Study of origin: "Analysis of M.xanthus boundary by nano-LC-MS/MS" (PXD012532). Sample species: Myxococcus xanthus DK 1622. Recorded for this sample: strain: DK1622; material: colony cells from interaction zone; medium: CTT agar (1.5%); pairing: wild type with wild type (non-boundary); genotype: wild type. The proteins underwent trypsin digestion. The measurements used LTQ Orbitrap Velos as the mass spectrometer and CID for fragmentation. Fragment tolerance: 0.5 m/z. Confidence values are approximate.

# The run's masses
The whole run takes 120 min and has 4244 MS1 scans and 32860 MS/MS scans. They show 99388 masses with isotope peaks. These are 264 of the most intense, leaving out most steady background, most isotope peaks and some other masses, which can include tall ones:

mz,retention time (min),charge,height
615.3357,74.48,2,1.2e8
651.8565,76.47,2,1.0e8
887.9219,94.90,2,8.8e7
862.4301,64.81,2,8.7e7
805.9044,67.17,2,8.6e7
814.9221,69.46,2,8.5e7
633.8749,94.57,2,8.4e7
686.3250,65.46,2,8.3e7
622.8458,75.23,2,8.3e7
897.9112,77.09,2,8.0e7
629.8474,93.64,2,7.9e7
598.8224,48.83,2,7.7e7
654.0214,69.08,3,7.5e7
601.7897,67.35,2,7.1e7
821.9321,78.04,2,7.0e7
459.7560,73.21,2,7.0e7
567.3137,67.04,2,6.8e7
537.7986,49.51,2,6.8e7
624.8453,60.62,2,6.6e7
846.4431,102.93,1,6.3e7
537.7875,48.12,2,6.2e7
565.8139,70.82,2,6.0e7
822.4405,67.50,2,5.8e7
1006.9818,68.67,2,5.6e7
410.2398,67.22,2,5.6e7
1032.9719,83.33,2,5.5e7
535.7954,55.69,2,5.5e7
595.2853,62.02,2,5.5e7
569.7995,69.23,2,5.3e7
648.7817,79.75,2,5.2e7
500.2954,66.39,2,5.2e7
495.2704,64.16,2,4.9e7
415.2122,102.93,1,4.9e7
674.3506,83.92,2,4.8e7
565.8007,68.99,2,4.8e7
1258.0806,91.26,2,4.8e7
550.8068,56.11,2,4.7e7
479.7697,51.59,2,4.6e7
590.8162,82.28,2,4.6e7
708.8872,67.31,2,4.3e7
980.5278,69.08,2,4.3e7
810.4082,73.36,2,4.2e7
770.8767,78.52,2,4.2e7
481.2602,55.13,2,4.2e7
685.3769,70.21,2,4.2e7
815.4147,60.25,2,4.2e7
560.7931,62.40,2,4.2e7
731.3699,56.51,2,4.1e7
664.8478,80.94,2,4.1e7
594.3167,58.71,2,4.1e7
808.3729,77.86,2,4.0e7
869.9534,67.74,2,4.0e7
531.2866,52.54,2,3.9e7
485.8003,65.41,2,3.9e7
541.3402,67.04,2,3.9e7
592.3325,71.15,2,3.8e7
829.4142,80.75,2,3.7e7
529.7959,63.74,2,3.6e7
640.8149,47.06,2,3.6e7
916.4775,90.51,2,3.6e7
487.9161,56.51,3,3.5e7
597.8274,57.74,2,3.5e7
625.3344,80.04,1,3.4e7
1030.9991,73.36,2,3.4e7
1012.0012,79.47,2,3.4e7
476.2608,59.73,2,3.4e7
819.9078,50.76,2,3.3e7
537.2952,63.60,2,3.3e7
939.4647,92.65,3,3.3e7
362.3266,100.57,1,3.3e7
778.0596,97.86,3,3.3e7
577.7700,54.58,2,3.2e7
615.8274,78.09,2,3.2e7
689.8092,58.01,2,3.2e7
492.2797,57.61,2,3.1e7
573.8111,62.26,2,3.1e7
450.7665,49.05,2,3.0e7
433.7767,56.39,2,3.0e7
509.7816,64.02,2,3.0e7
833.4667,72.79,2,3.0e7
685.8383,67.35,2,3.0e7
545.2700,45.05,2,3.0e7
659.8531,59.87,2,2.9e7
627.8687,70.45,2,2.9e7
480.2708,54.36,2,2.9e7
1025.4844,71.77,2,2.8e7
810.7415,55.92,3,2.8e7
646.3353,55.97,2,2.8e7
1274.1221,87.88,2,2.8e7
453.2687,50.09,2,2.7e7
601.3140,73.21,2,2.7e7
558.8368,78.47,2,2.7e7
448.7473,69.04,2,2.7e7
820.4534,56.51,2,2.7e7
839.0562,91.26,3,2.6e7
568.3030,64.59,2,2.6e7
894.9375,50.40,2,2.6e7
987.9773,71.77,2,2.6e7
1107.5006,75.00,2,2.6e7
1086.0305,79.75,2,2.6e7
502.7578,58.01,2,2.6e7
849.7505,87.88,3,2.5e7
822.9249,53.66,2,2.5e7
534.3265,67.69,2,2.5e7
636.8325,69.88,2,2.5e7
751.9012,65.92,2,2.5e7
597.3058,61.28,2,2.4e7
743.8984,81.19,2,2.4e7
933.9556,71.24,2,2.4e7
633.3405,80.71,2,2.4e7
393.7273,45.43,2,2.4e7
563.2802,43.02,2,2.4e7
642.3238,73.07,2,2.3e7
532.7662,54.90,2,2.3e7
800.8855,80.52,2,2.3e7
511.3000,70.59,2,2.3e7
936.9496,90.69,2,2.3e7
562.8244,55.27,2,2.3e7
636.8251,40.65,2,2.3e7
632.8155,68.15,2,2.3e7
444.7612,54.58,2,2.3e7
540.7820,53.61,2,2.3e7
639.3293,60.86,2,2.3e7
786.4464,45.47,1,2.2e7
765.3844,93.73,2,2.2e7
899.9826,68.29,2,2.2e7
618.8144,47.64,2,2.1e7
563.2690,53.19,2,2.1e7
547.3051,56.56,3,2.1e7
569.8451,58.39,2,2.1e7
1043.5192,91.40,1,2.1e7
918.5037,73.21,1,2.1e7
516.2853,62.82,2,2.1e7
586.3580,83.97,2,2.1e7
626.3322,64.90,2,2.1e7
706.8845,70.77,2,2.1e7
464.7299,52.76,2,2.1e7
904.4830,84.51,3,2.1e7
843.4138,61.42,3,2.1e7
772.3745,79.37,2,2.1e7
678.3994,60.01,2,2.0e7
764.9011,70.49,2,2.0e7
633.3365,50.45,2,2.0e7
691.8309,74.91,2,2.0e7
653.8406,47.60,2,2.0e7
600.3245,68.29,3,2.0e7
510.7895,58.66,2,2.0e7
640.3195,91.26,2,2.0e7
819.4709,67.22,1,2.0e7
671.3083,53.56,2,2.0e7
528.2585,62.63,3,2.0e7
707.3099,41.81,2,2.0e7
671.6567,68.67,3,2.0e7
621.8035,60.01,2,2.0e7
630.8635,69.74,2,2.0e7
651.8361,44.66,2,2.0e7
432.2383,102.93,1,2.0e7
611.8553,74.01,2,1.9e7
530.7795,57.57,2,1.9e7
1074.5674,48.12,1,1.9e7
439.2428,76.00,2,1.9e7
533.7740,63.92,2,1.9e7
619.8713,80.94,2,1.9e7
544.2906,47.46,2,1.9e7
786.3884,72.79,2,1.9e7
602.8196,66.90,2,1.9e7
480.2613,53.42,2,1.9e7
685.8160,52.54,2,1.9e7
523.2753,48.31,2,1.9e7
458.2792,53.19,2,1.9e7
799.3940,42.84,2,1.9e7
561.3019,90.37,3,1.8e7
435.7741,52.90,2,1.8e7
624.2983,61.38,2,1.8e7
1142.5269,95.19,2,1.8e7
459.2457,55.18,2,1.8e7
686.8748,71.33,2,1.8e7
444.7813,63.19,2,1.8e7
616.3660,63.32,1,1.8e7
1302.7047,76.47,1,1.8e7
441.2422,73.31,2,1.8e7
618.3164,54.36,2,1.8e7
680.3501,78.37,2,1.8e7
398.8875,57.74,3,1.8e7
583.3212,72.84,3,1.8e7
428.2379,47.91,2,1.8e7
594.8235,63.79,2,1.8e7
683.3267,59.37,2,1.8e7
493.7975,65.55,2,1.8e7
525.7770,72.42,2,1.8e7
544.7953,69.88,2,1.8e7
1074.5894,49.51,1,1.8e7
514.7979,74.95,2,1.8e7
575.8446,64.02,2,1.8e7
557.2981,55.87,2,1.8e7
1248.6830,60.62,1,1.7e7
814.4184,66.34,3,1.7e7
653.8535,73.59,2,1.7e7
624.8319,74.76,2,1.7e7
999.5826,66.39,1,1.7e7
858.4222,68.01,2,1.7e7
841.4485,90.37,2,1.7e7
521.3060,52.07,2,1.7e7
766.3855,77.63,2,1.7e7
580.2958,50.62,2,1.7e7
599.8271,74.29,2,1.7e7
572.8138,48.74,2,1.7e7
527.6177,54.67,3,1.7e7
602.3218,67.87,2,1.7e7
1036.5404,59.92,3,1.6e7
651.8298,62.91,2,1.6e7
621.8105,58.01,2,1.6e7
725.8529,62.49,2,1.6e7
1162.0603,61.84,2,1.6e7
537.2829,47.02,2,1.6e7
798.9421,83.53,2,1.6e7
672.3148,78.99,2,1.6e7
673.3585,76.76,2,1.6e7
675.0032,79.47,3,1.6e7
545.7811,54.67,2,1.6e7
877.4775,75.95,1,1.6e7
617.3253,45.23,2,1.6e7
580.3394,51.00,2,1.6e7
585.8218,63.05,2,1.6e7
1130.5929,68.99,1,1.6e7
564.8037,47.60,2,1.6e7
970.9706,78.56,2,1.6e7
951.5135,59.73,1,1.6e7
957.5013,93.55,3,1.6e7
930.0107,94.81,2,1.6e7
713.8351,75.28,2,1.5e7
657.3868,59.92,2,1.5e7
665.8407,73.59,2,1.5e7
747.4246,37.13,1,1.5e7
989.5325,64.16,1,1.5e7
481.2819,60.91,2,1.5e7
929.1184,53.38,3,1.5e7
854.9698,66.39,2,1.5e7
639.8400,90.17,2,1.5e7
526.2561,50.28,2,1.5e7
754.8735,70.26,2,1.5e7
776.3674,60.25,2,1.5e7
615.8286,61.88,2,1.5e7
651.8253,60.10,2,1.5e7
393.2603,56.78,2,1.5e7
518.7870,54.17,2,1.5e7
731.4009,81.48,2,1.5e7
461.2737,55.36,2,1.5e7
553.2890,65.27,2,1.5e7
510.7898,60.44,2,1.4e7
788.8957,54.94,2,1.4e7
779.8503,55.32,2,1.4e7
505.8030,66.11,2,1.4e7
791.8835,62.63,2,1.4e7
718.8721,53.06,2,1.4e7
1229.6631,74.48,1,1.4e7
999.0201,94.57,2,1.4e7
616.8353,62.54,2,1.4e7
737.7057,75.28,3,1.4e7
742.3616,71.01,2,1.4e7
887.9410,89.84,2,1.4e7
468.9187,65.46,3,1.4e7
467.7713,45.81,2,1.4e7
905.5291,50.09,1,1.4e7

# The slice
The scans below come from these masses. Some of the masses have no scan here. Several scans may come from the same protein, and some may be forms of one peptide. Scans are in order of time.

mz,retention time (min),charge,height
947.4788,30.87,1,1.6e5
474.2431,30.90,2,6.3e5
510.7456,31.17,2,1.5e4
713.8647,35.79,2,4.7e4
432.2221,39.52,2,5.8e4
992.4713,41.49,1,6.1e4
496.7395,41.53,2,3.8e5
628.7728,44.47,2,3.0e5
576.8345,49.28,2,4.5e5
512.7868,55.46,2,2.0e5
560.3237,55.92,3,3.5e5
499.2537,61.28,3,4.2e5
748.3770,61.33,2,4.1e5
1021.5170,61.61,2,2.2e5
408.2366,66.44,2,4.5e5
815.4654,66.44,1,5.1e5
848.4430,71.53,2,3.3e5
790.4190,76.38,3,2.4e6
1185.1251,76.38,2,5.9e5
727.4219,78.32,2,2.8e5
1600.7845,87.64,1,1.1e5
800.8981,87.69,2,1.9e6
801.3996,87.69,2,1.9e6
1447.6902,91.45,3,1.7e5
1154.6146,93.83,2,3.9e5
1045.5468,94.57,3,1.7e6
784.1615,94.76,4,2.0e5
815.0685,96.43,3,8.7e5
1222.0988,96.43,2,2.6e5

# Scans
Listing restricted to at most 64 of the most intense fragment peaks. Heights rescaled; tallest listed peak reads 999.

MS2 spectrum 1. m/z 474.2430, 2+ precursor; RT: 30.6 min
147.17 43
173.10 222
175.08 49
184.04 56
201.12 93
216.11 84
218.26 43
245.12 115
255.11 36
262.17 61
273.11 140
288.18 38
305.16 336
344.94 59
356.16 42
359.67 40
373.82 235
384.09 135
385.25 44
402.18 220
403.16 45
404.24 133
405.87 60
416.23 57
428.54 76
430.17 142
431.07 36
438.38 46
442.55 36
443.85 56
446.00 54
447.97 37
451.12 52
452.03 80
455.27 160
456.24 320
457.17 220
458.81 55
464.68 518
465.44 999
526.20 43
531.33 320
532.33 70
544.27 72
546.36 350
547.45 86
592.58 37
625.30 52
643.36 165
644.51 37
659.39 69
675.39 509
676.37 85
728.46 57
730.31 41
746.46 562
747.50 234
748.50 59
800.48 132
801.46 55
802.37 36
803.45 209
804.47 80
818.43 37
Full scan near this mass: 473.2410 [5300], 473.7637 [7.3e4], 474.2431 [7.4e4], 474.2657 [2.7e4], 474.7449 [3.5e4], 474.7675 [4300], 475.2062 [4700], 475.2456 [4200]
Assignment: GSGAEAAVSAK - confident, 99%
Assigned peaks: 147.17 y1, 184.04 b3-H2O, 201.12 y2-NH3, 218.26 y2, 245.12 a4, 255.11 b4-H2O, 273.11 b4, 288.18 y3-NH3, 305.16 y3, 373.82 y8++, 384.09 b5-H2O, 385.25 b5-H2O isotope, 402.18 b5, 403.16 b5 isotope, 404.24 y4, 455.27 b6-H2O, 465.44 parent-H2O++, 526.20 b7-H2O, 544.27 b7, 546.36 y6, 547.45 y6 isotope, 625.30 b8-H2O, 643.36 b8, 644.51 b8 isotope, 675.39 y7, 676.37 y7 isotope, 728.46 y8-H2O, 730.31 b9, 746.46 y8, 747.50 y8 isotope, 803.45 y9, 804.47 y9 isotope

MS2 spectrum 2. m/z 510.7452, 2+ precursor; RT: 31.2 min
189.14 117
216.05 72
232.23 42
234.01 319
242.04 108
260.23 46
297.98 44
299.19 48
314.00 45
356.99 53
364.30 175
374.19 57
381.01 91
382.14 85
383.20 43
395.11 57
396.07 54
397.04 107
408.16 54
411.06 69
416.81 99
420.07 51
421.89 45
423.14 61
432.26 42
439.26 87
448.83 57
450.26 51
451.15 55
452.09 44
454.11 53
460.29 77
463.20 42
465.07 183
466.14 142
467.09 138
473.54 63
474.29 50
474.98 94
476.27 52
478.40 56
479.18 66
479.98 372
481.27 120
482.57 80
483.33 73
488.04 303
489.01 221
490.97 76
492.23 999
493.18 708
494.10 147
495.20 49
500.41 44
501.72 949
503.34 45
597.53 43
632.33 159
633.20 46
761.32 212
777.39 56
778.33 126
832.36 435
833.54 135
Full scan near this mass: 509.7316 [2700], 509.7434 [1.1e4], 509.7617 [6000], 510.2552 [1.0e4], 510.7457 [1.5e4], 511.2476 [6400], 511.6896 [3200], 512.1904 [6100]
Assignment: TSAEEDAAVK - fairly confident, 90%
Assigned peaks: 189.14 b2, 232.23 a3, 242.04 b3-H2O, 260.23 b3, 299.19 y3-H2O, 416.81 y8++, 501.72 parent-H2O++, 503.34 y5, 632.33 y6, 761.32 y7, 832.36 y8, 833.54 y8 isotope

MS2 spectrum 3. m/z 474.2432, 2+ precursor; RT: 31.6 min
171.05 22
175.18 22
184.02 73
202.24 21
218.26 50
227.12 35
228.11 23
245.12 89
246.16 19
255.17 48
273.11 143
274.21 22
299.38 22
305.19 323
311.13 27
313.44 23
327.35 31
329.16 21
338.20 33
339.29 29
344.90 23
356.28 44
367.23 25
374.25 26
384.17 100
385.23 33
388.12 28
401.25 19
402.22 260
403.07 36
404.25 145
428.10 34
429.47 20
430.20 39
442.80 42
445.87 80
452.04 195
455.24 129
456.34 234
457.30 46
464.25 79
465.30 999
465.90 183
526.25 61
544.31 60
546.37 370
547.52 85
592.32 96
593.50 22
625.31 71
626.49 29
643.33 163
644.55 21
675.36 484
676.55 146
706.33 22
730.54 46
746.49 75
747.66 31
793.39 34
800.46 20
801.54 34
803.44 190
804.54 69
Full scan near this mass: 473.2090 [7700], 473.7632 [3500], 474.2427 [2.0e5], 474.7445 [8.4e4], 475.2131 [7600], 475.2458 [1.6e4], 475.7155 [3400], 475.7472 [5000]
The same precursor as scan 1. Recurring here: that scan's b8, y2, y3, y4, y6, y7, y8 and y9.
Assignment: GSGAEAAVSAK - confident, 99%
Assigned peaks: 184.02 b3-H2O, 202.24 b3, 218.26 y2, 245.12 a4, 255.17 b4-H2O, 273.11 b4, 305.19 y3, 384.17 b5-H2O, 385.23 b5-H2O isotope, 402.22 b5, 403.07 b5 isotope, 404.25 y4, 445.87 y10++, 455.24 b6-H2O, 465.30 parent-H2O++, 526.25 b7-H2O, 544.31 b7, 546.37 y6, 547.52 y6 isotope, 625.31 b8-H2O, 626.49 b8-H2O isotope, 643.33 b8, 675.36 y7, 676.55 y7 isotope, 746.49 y8, 747.66 y8 isotope, 803.44 y9, 804.54 y9 isotope

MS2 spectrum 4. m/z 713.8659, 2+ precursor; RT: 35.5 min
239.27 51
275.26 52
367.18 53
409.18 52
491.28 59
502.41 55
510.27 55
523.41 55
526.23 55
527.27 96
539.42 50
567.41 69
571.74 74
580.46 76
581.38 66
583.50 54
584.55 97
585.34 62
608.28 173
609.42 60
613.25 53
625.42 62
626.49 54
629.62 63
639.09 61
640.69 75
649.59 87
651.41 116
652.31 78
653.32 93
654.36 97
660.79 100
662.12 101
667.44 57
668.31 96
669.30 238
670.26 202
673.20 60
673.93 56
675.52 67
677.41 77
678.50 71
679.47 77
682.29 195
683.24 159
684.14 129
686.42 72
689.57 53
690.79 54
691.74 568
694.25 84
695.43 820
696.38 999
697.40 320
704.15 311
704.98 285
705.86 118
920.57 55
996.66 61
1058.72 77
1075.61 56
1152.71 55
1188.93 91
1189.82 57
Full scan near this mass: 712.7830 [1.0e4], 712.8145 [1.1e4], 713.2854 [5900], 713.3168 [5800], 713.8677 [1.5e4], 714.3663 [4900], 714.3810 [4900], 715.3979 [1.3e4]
Assignment: HTIAQANAETDKK - confident, 99%
Assigned peaks: 239.27 b2, 275.26 y2, 491.28 y4, 523.41 a5, 673.20 y6-H2O, 691.74 y6, 1075.61 y10, 1152.71 b11

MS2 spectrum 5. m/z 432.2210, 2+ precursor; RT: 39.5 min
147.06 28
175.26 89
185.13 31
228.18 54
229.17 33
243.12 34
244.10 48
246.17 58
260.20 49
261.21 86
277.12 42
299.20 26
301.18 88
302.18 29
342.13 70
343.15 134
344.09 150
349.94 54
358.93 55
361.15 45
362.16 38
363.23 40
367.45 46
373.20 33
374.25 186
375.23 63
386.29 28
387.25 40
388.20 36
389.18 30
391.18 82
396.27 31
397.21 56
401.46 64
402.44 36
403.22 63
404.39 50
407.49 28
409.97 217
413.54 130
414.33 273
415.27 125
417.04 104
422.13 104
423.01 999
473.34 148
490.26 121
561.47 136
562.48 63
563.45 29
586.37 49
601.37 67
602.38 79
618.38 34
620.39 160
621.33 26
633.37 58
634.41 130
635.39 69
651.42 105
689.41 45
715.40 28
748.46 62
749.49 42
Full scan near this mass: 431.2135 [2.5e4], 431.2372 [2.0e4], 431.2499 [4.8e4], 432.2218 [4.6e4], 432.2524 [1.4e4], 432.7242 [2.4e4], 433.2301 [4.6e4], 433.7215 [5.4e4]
Assignment: GGEFVQAR - confident, 99%
Assigned peaks: 175.26 y1, 228.18 y2-H2O, 244.10 b3, 246.17 y2, 363.23 a4, 373.20 b4-H2O, 374.25 y3, 391.18 b4, 423.01 parent-H2O++, 473.34 y4, 490.26 b5, 601.37 b6-NH3, 602.38 y5-H2O, 618.38 b6, 620.39 y5, 621.33 y5 isotope, 689.41 b7

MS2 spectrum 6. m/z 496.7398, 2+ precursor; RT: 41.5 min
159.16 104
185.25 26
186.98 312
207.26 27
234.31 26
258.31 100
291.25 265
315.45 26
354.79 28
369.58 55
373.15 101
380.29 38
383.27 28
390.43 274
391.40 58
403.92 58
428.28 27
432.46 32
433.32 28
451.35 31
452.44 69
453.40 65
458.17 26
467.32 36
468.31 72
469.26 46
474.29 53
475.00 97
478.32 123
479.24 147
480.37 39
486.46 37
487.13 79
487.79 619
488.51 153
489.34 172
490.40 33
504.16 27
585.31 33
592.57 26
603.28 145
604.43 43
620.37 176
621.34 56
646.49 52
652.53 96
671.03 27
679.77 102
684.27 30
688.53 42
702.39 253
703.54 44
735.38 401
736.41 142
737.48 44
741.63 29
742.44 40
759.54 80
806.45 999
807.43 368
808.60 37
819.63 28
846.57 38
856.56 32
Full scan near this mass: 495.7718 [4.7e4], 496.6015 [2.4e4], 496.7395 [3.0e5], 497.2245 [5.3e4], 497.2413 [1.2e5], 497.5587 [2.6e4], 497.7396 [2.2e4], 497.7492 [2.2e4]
Assignment: GEADMVVGSK - confident, 99%
Assigned peaks: 159.16 a2, 186.98 b2, 234.31 y2, 258.31 b3, 291.25 y3, 373.15 b4, 390.43 y4, 391.40 y4 isotope, 468.31 y9++, 487.79 parent-H2O++, 489.34 y5, 490.40 y5 isotope, 504.16 b5, 585.31 b6-H2O, 603.28 b6, 604.43 b6 isotope, 620.37 y6, 621.34 y6 isotope, 684.27 b7-H2O, 702.39 b7, 703.54 b7 isotope, 735.38 y7, 736.41 y7 isotope, 806.45 y8, 807.43 y8 isotope

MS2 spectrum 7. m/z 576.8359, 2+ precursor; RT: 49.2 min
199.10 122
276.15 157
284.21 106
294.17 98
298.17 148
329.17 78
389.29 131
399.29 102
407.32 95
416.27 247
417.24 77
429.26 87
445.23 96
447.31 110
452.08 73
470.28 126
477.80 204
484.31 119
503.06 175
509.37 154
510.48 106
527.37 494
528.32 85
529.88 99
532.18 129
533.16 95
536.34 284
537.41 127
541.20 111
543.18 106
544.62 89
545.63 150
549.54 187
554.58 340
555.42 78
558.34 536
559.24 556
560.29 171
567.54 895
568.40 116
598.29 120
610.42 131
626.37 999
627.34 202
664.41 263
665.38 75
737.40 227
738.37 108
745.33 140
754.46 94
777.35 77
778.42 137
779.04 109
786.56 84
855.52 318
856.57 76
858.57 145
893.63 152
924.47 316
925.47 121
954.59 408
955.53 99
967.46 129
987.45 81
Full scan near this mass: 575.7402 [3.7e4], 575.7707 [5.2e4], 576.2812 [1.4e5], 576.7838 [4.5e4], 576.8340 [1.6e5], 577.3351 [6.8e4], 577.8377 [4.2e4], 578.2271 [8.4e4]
Assignment: VVVTQPLPDGK - confident, 99%
Assigned peaks: 199.10 b2, 298.17 b3, 399.29 b4, 416.27 y4, 417.24 y4 isotope, 477.80 y9++, 509.37 b5-H2O, 527.37 b5, 528.32 b5 isotope, 567.54 parent-H2O++, 626.37 y6, 627.34 y6 isotope, 737.40 b7 or y7-NH3, 754.46 y7, 855.52 y8, 856.57 y8 isotope, 954.59 y9, 955.53 y9 isotope

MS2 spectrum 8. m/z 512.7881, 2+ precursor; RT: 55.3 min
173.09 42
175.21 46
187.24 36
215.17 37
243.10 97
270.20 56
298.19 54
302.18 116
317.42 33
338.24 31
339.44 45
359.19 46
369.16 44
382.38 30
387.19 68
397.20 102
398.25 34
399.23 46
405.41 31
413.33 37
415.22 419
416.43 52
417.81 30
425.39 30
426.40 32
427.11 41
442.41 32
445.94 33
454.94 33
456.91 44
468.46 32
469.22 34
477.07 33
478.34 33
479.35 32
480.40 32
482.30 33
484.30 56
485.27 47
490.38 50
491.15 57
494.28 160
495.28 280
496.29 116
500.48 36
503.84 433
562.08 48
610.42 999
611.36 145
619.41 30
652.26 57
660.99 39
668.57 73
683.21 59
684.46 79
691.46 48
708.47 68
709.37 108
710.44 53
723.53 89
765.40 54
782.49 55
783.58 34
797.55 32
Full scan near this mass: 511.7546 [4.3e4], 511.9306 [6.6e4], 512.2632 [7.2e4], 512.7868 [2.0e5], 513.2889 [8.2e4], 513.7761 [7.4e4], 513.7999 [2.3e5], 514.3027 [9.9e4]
Assignment: GDELPPGVIK - confident, 99%
Assigned peaks: 173.09 b2, 302.18 b3, 387.19 a4, 397.20 b4-H2O, 415.22 b4, 494.28 b5-H2O, 495.28 b5-NH3 or y5-H2O, 503.84 parent-H2O++, 610.42 y6, 611.36 y6 isotope, 723.53 y7, 765.40 b8

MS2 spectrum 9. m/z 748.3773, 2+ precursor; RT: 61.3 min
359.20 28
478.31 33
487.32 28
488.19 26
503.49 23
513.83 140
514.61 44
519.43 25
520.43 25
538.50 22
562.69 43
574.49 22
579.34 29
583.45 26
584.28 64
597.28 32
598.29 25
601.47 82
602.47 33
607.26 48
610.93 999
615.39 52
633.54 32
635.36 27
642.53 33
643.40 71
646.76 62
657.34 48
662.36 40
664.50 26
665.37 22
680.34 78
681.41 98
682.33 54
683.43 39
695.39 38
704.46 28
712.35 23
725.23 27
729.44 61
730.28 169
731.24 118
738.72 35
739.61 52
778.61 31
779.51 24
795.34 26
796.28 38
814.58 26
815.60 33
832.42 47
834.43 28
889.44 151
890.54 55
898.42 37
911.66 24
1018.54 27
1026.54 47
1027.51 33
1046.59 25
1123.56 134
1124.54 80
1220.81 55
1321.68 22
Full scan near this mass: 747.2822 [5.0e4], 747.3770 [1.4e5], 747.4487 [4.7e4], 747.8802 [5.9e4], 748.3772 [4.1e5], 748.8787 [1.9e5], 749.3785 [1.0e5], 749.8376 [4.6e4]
Assignment: FGAPPHGGIALGMDR - confident, 99%
Assigned peaks: 478.31 y4, 513.83 y10++, 579.34 a6, 607.26 b6, 610.93 y12++, 662.36 y6, 832.42 y8, 834.43 b9, 889.44 y9, 890.54 y9 isotope, 1018.54 b11, 1026.54 y10, 1027.51 y10 isotope, 1123.56 y11, 1124.54 y11 isotope, 1321.68 b14

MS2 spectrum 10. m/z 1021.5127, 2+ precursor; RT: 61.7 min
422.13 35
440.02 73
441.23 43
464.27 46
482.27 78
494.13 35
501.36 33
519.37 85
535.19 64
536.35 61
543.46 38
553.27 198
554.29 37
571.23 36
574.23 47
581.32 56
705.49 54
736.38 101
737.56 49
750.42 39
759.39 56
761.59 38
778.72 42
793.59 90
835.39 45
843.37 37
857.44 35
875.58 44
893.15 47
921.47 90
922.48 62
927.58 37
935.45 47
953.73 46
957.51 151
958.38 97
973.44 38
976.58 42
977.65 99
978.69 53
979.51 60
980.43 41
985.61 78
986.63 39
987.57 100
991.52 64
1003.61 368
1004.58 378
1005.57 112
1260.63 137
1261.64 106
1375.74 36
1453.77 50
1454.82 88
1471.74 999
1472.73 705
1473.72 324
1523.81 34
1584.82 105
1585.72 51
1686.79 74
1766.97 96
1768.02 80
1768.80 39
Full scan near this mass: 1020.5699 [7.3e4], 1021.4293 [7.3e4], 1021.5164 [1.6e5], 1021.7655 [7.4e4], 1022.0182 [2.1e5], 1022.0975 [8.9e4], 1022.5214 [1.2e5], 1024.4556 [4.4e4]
Assignment: ATLATLPNPELSEADKDEK - confident, 99%
Assigned peaks: 501.36 y4-H2O, 519.37 y4, 543.46 a6, 553.27 b6-H2O, 554.29 b6-H2O isotope, 705.49 y6, 736.38 y13++, 843.37 y15++, 921.47 y8, 922.48 y8 isotope, 935.45 y17++, 991.52 b10-NH3, 1260.63 y11, 1261.64 y11 isotope, 1453.77 y13-H2O, 1471.74 y13, 1472.73 y13 isotope, 1523.81 b15, 1584.82 y14, 1585.72 y14 isotope, 1766.97 b17, 1768.02 b17 isotope

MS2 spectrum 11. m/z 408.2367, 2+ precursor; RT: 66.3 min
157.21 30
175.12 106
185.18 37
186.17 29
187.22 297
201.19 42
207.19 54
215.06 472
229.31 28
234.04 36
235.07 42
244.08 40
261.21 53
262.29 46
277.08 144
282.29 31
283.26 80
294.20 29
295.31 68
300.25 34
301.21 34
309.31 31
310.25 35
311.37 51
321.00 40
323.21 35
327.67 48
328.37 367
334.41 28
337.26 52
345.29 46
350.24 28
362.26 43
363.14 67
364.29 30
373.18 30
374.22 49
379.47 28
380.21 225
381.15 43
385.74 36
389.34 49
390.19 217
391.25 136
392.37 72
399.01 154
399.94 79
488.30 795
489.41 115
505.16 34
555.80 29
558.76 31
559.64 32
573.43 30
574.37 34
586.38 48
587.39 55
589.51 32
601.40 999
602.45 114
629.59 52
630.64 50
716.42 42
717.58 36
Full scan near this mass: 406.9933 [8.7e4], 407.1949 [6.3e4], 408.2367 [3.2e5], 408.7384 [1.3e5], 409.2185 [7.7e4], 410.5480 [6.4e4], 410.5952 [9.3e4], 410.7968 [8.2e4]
Assignment: DVIPFPK - confident, 98%
Assigned peaks: 187.22 a2, 215.06 b2, 244.08 y2, 300.25 a3, 310.25 b3-H2O, 328.37 b3, 374.22 y3-NH3, 391.25 y3, 399.01 parent-H2O++, 488.30 y4, 489.41 y4 isotope, 601.40 y5, 602.45 y5 isotope

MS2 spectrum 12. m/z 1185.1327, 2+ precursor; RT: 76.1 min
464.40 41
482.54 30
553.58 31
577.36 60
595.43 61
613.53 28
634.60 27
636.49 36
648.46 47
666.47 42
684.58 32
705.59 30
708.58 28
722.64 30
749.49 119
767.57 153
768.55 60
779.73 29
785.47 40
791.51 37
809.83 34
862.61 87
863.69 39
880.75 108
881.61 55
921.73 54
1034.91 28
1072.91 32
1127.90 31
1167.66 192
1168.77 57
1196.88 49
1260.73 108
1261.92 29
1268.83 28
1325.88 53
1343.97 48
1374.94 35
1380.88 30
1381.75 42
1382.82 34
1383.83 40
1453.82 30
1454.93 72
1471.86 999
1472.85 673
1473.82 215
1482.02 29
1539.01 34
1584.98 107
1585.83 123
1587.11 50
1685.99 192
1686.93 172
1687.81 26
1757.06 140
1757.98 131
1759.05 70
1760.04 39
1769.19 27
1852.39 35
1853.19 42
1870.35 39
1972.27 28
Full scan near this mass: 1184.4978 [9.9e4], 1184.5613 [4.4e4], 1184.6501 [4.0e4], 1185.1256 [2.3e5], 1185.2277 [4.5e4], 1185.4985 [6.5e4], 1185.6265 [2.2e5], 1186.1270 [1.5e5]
Relative to scan 10, the neutral mass is about 327.24 Da heavier. The peaks in common include scan 10's y6, y11, y13 and y14.
Assignment: LLTATLATLPNPELSEADKDEK - confident, 99%
Assigned peaks: 482.54 b5-H2O, 613.53 b6, 634.60 y5, 666.47 b7-H2O, 684.58 b7, 705.59 y6, 767.57 b8-H2O, 768.55 b8-H2O isotope, 880.75 b9-H2O, 881.61 b9-H2O isotope, 1260.73 y11, 1261.92 y11 isotope, 1374.94 y12, 1453.82 y13-H2O, 1471.86 y13, 1472.85 y13 isotope, 1584.98 y14, 1585.83 y14 isotope, 1685.99 y15, 1686.93 y15 isotope, 1757.06 y16, 1757.98 y16 isotope

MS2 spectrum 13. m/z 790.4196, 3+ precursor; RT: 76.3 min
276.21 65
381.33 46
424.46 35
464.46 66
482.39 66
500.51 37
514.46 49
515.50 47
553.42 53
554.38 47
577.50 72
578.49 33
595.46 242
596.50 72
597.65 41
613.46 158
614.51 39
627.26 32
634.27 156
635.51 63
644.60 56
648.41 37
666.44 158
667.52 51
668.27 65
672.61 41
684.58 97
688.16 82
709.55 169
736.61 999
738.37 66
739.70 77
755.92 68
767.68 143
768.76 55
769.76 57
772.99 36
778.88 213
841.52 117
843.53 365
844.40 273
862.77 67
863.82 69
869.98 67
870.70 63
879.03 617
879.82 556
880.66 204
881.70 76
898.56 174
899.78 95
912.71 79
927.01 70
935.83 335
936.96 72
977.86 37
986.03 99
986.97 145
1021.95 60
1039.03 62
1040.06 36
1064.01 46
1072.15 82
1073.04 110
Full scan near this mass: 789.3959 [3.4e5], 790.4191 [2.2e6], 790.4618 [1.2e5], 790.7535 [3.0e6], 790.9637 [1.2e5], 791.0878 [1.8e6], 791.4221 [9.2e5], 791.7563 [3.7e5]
Same neutral mass as scan 12, in a different charge state and at about the same time. The peaks in common include that scan's b6, b7 and y5.
Assignment: LLTATLATLPNPELSEADKDEK - fairly confident, 90%
Assigned peaks: 276.21 y2, 381.33 b4-H2O, 482.39 b5-H2O, 500.51 b5, 613.46 b6, 614.51 b6 isotope, 634.27 y5, 666.44 b7-H2O, 667.52 b7-H2O isotope, 684.58 b7, 688.16 y12++, 736.61 y13++, 843.53 y15++, 879.03 y16++, 898.56 b9, 935.83 y17++, 986.03 y18++, 1072.15 y20++

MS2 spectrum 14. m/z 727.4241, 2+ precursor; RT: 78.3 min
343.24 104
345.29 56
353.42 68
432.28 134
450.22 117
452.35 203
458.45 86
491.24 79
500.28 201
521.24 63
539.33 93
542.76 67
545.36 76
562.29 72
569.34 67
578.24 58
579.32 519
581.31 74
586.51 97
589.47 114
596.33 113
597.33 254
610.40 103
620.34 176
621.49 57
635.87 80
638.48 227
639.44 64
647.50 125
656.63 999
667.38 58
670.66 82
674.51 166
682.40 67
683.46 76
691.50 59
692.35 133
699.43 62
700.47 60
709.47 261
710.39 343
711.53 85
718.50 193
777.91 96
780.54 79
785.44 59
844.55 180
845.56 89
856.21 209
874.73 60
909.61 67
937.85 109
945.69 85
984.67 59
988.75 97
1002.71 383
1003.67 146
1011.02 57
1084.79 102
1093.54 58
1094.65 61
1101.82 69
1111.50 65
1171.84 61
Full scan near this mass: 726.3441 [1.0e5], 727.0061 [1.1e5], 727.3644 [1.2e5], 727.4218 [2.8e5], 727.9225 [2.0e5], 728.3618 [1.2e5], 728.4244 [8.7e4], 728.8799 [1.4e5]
Assignment: AAPLVGTGIESIVAR - confident, 99%
Assigned peaks: 345.29 y3, 353.42 b4, 452.35 b5, 458.45 y4, 545.36 y5, 610.40 b7, 656.63 y13++, 667.38 b8, 674.51 y6, 718.50 parent-H2O++, 780.54 b9, 844.55 y8, 845.56 y8 isotope, 909.61 b10, 945.69 y9, 984.67 y10-H2O, 1002.71 y10, 1003.67 y10 isotope, 1101.82 y11

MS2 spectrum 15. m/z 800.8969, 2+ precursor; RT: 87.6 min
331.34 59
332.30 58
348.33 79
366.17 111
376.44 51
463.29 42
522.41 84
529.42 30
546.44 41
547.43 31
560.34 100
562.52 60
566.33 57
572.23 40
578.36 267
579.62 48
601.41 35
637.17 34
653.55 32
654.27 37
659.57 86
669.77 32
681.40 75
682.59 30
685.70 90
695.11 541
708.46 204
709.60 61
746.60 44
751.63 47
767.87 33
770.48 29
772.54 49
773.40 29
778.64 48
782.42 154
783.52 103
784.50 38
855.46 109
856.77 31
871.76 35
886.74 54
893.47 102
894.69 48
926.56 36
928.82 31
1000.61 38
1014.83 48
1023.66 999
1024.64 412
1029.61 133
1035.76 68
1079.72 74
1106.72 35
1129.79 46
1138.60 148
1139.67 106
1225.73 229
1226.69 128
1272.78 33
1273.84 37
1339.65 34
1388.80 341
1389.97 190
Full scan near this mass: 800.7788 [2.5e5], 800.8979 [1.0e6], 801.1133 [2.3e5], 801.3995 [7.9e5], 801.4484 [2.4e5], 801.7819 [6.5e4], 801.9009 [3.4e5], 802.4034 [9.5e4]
Assignment: VIYSDPAFGEFLDK - confident, 99%
Assigned peaks: 348.33 a3, 376.44 b3, 463.29 b4, 522.41 y4, 560.34 b5-H2O, 578.36 b5, 695.11 y12++, 708.46 y6, 709.60 y6 isotope, 746.60 b7, 751.63 y13++, 855.46 y7, 893.47 b8, 926.56 y8, 1023.66 y9, 1024.64 y9 isotope, 1079.72 b10, 1138.60 y10, 1139.67 y10 isotope, 1225.73 y11, 1226.69 b11, 1339.65 b12, 1388.80 y12, 1389.97 y12 isotope

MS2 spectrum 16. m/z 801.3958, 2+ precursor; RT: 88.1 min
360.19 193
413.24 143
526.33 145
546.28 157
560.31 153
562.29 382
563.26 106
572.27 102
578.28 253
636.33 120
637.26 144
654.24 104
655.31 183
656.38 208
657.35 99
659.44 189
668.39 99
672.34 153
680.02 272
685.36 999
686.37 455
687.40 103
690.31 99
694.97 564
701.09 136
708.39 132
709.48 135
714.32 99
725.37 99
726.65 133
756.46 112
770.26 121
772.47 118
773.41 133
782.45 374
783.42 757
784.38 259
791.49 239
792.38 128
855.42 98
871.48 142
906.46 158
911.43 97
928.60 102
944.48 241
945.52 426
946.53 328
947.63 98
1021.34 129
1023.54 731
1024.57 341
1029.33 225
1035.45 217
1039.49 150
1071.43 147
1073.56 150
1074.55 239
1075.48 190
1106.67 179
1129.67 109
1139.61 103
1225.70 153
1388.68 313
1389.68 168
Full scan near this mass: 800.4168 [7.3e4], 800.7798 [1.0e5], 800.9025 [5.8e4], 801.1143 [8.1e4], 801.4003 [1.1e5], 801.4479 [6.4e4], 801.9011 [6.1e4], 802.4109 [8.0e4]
Assignment: VIYSDPAFGEFLDK with an M+1 precursor - leaning, 65%
Assigned peaks: 560.31 b5-H2O, 578.28 b5, 690.31 y6-H2O, 694.97 y12++, 708.39 y6, 855.42 y7, 1023.54 y9, 1024.57 y9 isotope, 1225.70 y11, 1388.68 y12, 1389.68 y12 isotope

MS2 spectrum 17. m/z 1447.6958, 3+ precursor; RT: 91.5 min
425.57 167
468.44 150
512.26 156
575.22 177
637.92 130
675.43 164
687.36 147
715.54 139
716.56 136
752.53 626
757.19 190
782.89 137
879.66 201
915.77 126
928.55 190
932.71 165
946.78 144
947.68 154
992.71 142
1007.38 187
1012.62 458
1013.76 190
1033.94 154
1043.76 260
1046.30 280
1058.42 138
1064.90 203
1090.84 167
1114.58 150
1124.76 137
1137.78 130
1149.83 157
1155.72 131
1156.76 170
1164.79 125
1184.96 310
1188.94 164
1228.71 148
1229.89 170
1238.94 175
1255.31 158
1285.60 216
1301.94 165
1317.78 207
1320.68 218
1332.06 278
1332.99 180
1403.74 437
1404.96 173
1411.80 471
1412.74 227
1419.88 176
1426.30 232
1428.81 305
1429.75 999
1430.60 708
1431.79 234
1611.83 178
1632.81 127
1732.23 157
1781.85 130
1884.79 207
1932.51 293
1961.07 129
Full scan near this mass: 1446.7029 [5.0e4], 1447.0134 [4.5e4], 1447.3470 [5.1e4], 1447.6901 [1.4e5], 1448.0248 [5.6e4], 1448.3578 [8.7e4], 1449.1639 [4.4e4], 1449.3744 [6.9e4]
Assignment: AQFGGQRLGEM(+15.99)EVWAMEAYGAAYTLQEFLTVKSDDVVGR with an M+2 precursor - doubtful, 35%; alternatively AQFGGQRLGEMEVWAM(+15.99)EAYGAAYTLQEFLTVKSDDVVGR with an M+2 precursor - doubtful, 10%
These differ only in where the modification sits.
Assigned peaks under the best match: 1007.38 y27+++, 1114.58 b20++, 1317.78 b24++ or y12-H2O, 1320.68 b12, 1332.06 y24++ or y36+++, 1632.81 b29++

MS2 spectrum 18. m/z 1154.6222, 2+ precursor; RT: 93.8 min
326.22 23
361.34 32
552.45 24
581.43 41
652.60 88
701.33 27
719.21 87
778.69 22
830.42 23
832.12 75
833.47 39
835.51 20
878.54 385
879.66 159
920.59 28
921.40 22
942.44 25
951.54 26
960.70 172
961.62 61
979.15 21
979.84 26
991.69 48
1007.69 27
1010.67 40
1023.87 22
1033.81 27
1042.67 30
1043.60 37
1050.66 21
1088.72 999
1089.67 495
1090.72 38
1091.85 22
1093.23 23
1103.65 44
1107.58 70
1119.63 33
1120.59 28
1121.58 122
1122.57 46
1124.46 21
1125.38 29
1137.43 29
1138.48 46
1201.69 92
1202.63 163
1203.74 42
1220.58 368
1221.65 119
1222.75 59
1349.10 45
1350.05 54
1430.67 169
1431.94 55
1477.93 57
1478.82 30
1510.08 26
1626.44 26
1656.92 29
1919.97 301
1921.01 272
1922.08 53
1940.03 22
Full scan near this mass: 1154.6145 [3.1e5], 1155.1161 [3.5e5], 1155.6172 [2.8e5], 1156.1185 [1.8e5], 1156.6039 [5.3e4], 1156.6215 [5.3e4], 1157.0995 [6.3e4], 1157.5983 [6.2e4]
Assignment: FAAVPDETEFIPLPEAPLPVR - fairly confident, 90%
Assigned peaks: 361.34 a4, 581.43 y5, 652.60 y6, 878.54 y8, 879.66 y8 isotope, 942.44 b9-H2O, 960.70 y17++ or b9, 991.69 y9, 1088.72 y10, 1089.67 y10 isotope, 1107.58 b10, 1201.69 y11, 1202.63 b11-H2O, 1203.74 b11-H2O isotope, 1220.58 b11, 1221.65 b11 isotope, 1430.67 b13, 1477.93 y13, 1478.82 y13 isotope, 1656.92 b15, 1919.97 y17, 1921.01 y17 isotope

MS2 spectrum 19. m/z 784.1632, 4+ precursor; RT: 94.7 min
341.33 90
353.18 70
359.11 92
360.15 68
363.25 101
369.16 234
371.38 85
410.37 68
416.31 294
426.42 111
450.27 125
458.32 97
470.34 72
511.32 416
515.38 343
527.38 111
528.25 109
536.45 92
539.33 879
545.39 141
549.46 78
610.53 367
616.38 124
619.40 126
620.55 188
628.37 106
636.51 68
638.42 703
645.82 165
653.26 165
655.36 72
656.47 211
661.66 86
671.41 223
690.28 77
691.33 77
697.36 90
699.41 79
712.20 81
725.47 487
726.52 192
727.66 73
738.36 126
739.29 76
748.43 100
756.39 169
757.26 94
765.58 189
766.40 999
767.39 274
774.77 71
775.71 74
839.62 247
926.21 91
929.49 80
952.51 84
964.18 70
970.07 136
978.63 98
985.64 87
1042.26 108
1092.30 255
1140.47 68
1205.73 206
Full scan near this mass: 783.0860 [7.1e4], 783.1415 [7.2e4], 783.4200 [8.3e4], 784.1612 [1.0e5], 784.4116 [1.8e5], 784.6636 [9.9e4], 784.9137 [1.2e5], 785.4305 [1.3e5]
Assignment: ILPEEDMPYLEDGRPVDIVLNPLGVPSR - fairly confident, 90%
Assigned peaks: 341.33 y3-H2O, 359.11 y3, 363.25 y7++, 458.32 y4, 515.38 y5, 610.53 y6-H2O, 628.37 y6, 690.28 y13++, 697.36 b6, 725.47 y7, 726.52 y7 isotope, 738.36 y14++, 839.62 y8, 952.51 y9, 970.07 y26+++, 985.64 b17++, 1042.26 b18++

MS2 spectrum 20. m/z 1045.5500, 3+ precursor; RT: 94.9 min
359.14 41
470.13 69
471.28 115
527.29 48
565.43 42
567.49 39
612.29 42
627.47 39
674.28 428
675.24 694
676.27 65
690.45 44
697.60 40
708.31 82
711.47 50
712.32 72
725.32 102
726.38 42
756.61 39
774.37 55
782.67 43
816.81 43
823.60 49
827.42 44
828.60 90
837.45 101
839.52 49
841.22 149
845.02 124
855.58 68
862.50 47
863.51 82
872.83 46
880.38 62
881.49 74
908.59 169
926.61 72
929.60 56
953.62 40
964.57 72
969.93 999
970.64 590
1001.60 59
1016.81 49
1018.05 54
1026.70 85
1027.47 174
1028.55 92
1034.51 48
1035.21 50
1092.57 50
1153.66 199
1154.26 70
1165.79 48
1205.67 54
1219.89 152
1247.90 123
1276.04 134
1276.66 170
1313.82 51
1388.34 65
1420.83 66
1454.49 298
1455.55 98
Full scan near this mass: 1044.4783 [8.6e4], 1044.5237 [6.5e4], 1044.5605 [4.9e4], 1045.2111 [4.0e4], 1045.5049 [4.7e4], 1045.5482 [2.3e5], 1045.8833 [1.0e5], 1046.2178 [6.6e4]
Assignment: ILPEEDMPYLEDGRPVDIVLNPLGVPSR with an M+1 precursor - leaning, 65%; alternatively ILPEEDMPYLEDGRPVDIVLN(+0.98)PLGVPSR - doubtful, 10%
The extra dalton could be deamidation or an isotope peak.
Assigned peaks under the best match: 359.14 y3, 708.31 y7-NH3, 725.32 y7, 726.38 y7 isotope, 828.60 b7, 839.52 y8, 845.02 y16++, 969.93 y26+++, 1153.66 y21++, 1276.66 y23++, 1388.34 b25++, 1454.49 y26++

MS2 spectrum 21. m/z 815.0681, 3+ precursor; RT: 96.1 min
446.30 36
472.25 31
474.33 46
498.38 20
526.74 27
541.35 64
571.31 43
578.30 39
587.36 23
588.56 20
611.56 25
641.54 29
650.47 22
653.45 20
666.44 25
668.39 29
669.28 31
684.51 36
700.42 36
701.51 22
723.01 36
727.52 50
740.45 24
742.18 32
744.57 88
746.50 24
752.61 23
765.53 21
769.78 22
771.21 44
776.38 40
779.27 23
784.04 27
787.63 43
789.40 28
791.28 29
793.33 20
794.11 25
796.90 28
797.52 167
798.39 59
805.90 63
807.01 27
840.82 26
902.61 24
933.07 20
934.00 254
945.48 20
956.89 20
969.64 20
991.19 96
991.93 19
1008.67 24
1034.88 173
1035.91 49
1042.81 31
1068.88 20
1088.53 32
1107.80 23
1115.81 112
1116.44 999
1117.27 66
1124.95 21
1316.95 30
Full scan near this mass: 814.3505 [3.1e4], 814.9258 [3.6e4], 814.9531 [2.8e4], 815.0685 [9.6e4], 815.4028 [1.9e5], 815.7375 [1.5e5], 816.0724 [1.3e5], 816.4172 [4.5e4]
Compared with scan 15, this peptide measures about 842.40 Da heavier. Recurring here: that scan's b5 and b7. Moved by the same mass, divided by the ion's charge: scan 15's y12++ to 1116.44 (y19++ here).
Assignment: VIYSDPAFGEFLDKLDDEEIK - fairly confident, 90%
Assigned peaks: 578.30 b5, 744.57 y19+++, 746.50 b7, 991.19 y17++, 1034.88 y18++, 1116.44 y19++

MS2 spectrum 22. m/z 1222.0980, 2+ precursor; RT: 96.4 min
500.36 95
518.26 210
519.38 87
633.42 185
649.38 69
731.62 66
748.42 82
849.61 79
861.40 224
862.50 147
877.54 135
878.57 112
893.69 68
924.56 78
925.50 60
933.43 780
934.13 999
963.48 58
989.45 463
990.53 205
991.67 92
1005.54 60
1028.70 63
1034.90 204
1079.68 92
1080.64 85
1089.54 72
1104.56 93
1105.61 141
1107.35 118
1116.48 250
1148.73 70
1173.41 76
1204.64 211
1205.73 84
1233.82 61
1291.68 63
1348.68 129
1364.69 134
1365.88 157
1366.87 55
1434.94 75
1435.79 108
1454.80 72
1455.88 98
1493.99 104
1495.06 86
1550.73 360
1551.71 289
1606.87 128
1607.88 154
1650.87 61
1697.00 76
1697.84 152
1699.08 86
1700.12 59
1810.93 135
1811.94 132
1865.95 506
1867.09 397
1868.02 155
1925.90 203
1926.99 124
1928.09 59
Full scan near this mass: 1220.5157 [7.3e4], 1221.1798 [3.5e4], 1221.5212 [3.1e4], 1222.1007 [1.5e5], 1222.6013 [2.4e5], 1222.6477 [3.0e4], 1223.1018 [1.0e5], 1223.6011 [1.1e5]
Compared with scan 15, the neutral mass is about 842.40 Da heavier. Shifted by that mass, divided by the ion's charge: scan 15's y4 to 1364.69 (y11 here), y6 to 1550.73 (y13 here), y7 to 1697.84 (y14 here), y9 to 1865.95 (y16 here), y12++ to 1116.48 (y19++ here).
Assignment: VIYSDPAFGEFLDKLDDEEIK - confident, 99%
Assigned peaks: 500.36 y4-H2O, 518.26 y4, 519.38 y4 isotope, 633.42 y5, 748.42 y6, 849.61 y14++, 861.40 y7, 862.50 y7 isotope, 924.56 y16-H2O++, 933.43 y16++, 963.48 b17++, 989.45 y8, 990.53 y8 isotope, 1104.56 y9, 1116.48 y19++, 1364.69 y11, 1454.80 b13, 1550.73 y13, 1551.71 y13 isotope, 1697.84 y14, 1810.93 b16, 1811.94 b16 isotope, 1865.95 y16, 1867.09 y16 isotope, 1925.90 b17, 1926.99 b17 isotope

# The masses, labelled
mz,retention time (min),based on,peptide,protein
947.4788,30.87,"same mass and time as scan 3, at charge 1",GSGAEAAVSAK,Lipoprotein (Q1CY79)
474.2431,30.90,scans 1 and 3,GSGAEAAVSAK,Lipoprotein (Q1CY79)
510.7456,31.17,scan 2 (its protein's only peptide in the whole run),TSAEEDAAVK,PEGA domain-containing protein (Q1D9H1) (rests on one peptide)
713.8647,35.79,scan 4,HTIAQANAETDKK,rpoB
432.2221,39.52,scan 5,GGEFVQAR,rpoB
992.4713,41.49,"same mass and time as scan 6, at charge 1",GEADMVVGSK,"Glycosyl transferase, group 2 family protein (Q1DAZ1)"
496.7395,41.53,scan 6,GEADMVVGSK,"Glycosyl transferase, group 2 family protein (Q1DAZ1)"
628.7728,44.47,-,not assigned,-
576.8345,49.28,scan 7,VVVTQPLPDGK,Lipoprotein (Q1CY79)
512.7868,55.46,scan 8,GDELPPGVIK,rpoB
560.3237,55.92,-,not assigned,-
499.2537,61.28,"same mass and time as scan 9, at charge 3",FGAPPHGGIALGMDR,aspS
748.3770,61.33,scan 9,FGAPPHGGIALGMDR,aspS
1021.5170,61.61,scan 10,ATLATLPNPELSEADKDEK,Lipoprotein (Q1CY79)
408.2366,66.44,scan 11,DVIPFPK,aspS
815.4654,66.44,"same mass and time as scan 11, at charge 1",DVIPFPK,aspS
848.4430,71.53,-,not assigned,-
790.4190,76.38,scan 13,LLTATLATLPNPELSEADKDEK,Lipoprotein (Q1CY79)
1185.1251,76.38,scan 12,LLTATLATLPNPELSEADKDEK,Lipoprotein (Q1CY79)
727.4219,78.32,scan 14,AAPLVGTGIESIVAR,rpoB
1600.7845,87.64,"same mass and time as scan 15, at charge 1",VIYSDPAFGEFLDK,rpoB
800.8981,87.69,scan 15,VIYSDPAFGEFLDK,rpoB
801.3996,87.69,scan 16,VIYSDPAFGEFLDK with an M+1 precursor (uncertain),"rpoB, if the peptide is right"
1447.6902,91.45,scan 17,AQFGGQRLGEM(+15.99)EVWAMEAYGAAYTLQEFLTVKSDDVVGR with an M+2 precursor (only a guess),"rpoB, if the peptide is right"
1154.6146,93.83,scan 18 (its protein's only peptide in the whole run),FAAVPDETEFIPLPEAPLPVR,Pirin family protein (Q1D492) (rests on one peptide)
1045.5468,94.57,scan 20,ILPEEDMPYLEDGRPVDIVLNPLGVPSR with an M+1 precursor (uncertain),"rpoB, if the peptide is right"
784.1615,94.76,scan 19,ILPEEDMPYLEDGRPVDIVLNPLGVPSR,rpoB
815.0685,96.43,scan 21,VIYSDPAFGEFLDKLDDEEIK,rpoB
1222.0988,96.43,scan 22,VIYSDPAFGEFLDKLDDEEIK,rpoB

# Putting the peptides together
- Scans 1, 3, 7, 10, 12 and 13: 4 peptides of Lipoprotein (MXAN_6521, Q1CY79). These scans cover residues 41-51, 111-121 and 172-193 of its 198 residues.
- Scans 4, 5, 8, 14, 15, 19, 21 and 22: 7 peptides of DNA-directed RNA polymerase subunit beta (rpoB, Q1D7U3). These scans cover residues 636-648, 661-668, 718-732, 1080-1089, 1120-1147 and 1188-1208 of its 1408 residues. Scans 16, 17 and 20 may belong here too.
- Scans 9 and 11: 2 peptides of Aspartate--tRNA(Asp/Asn) ligase (aspS, Q1D3C3). These scans cover residues 539-553 and 566-572 of its 606 residues.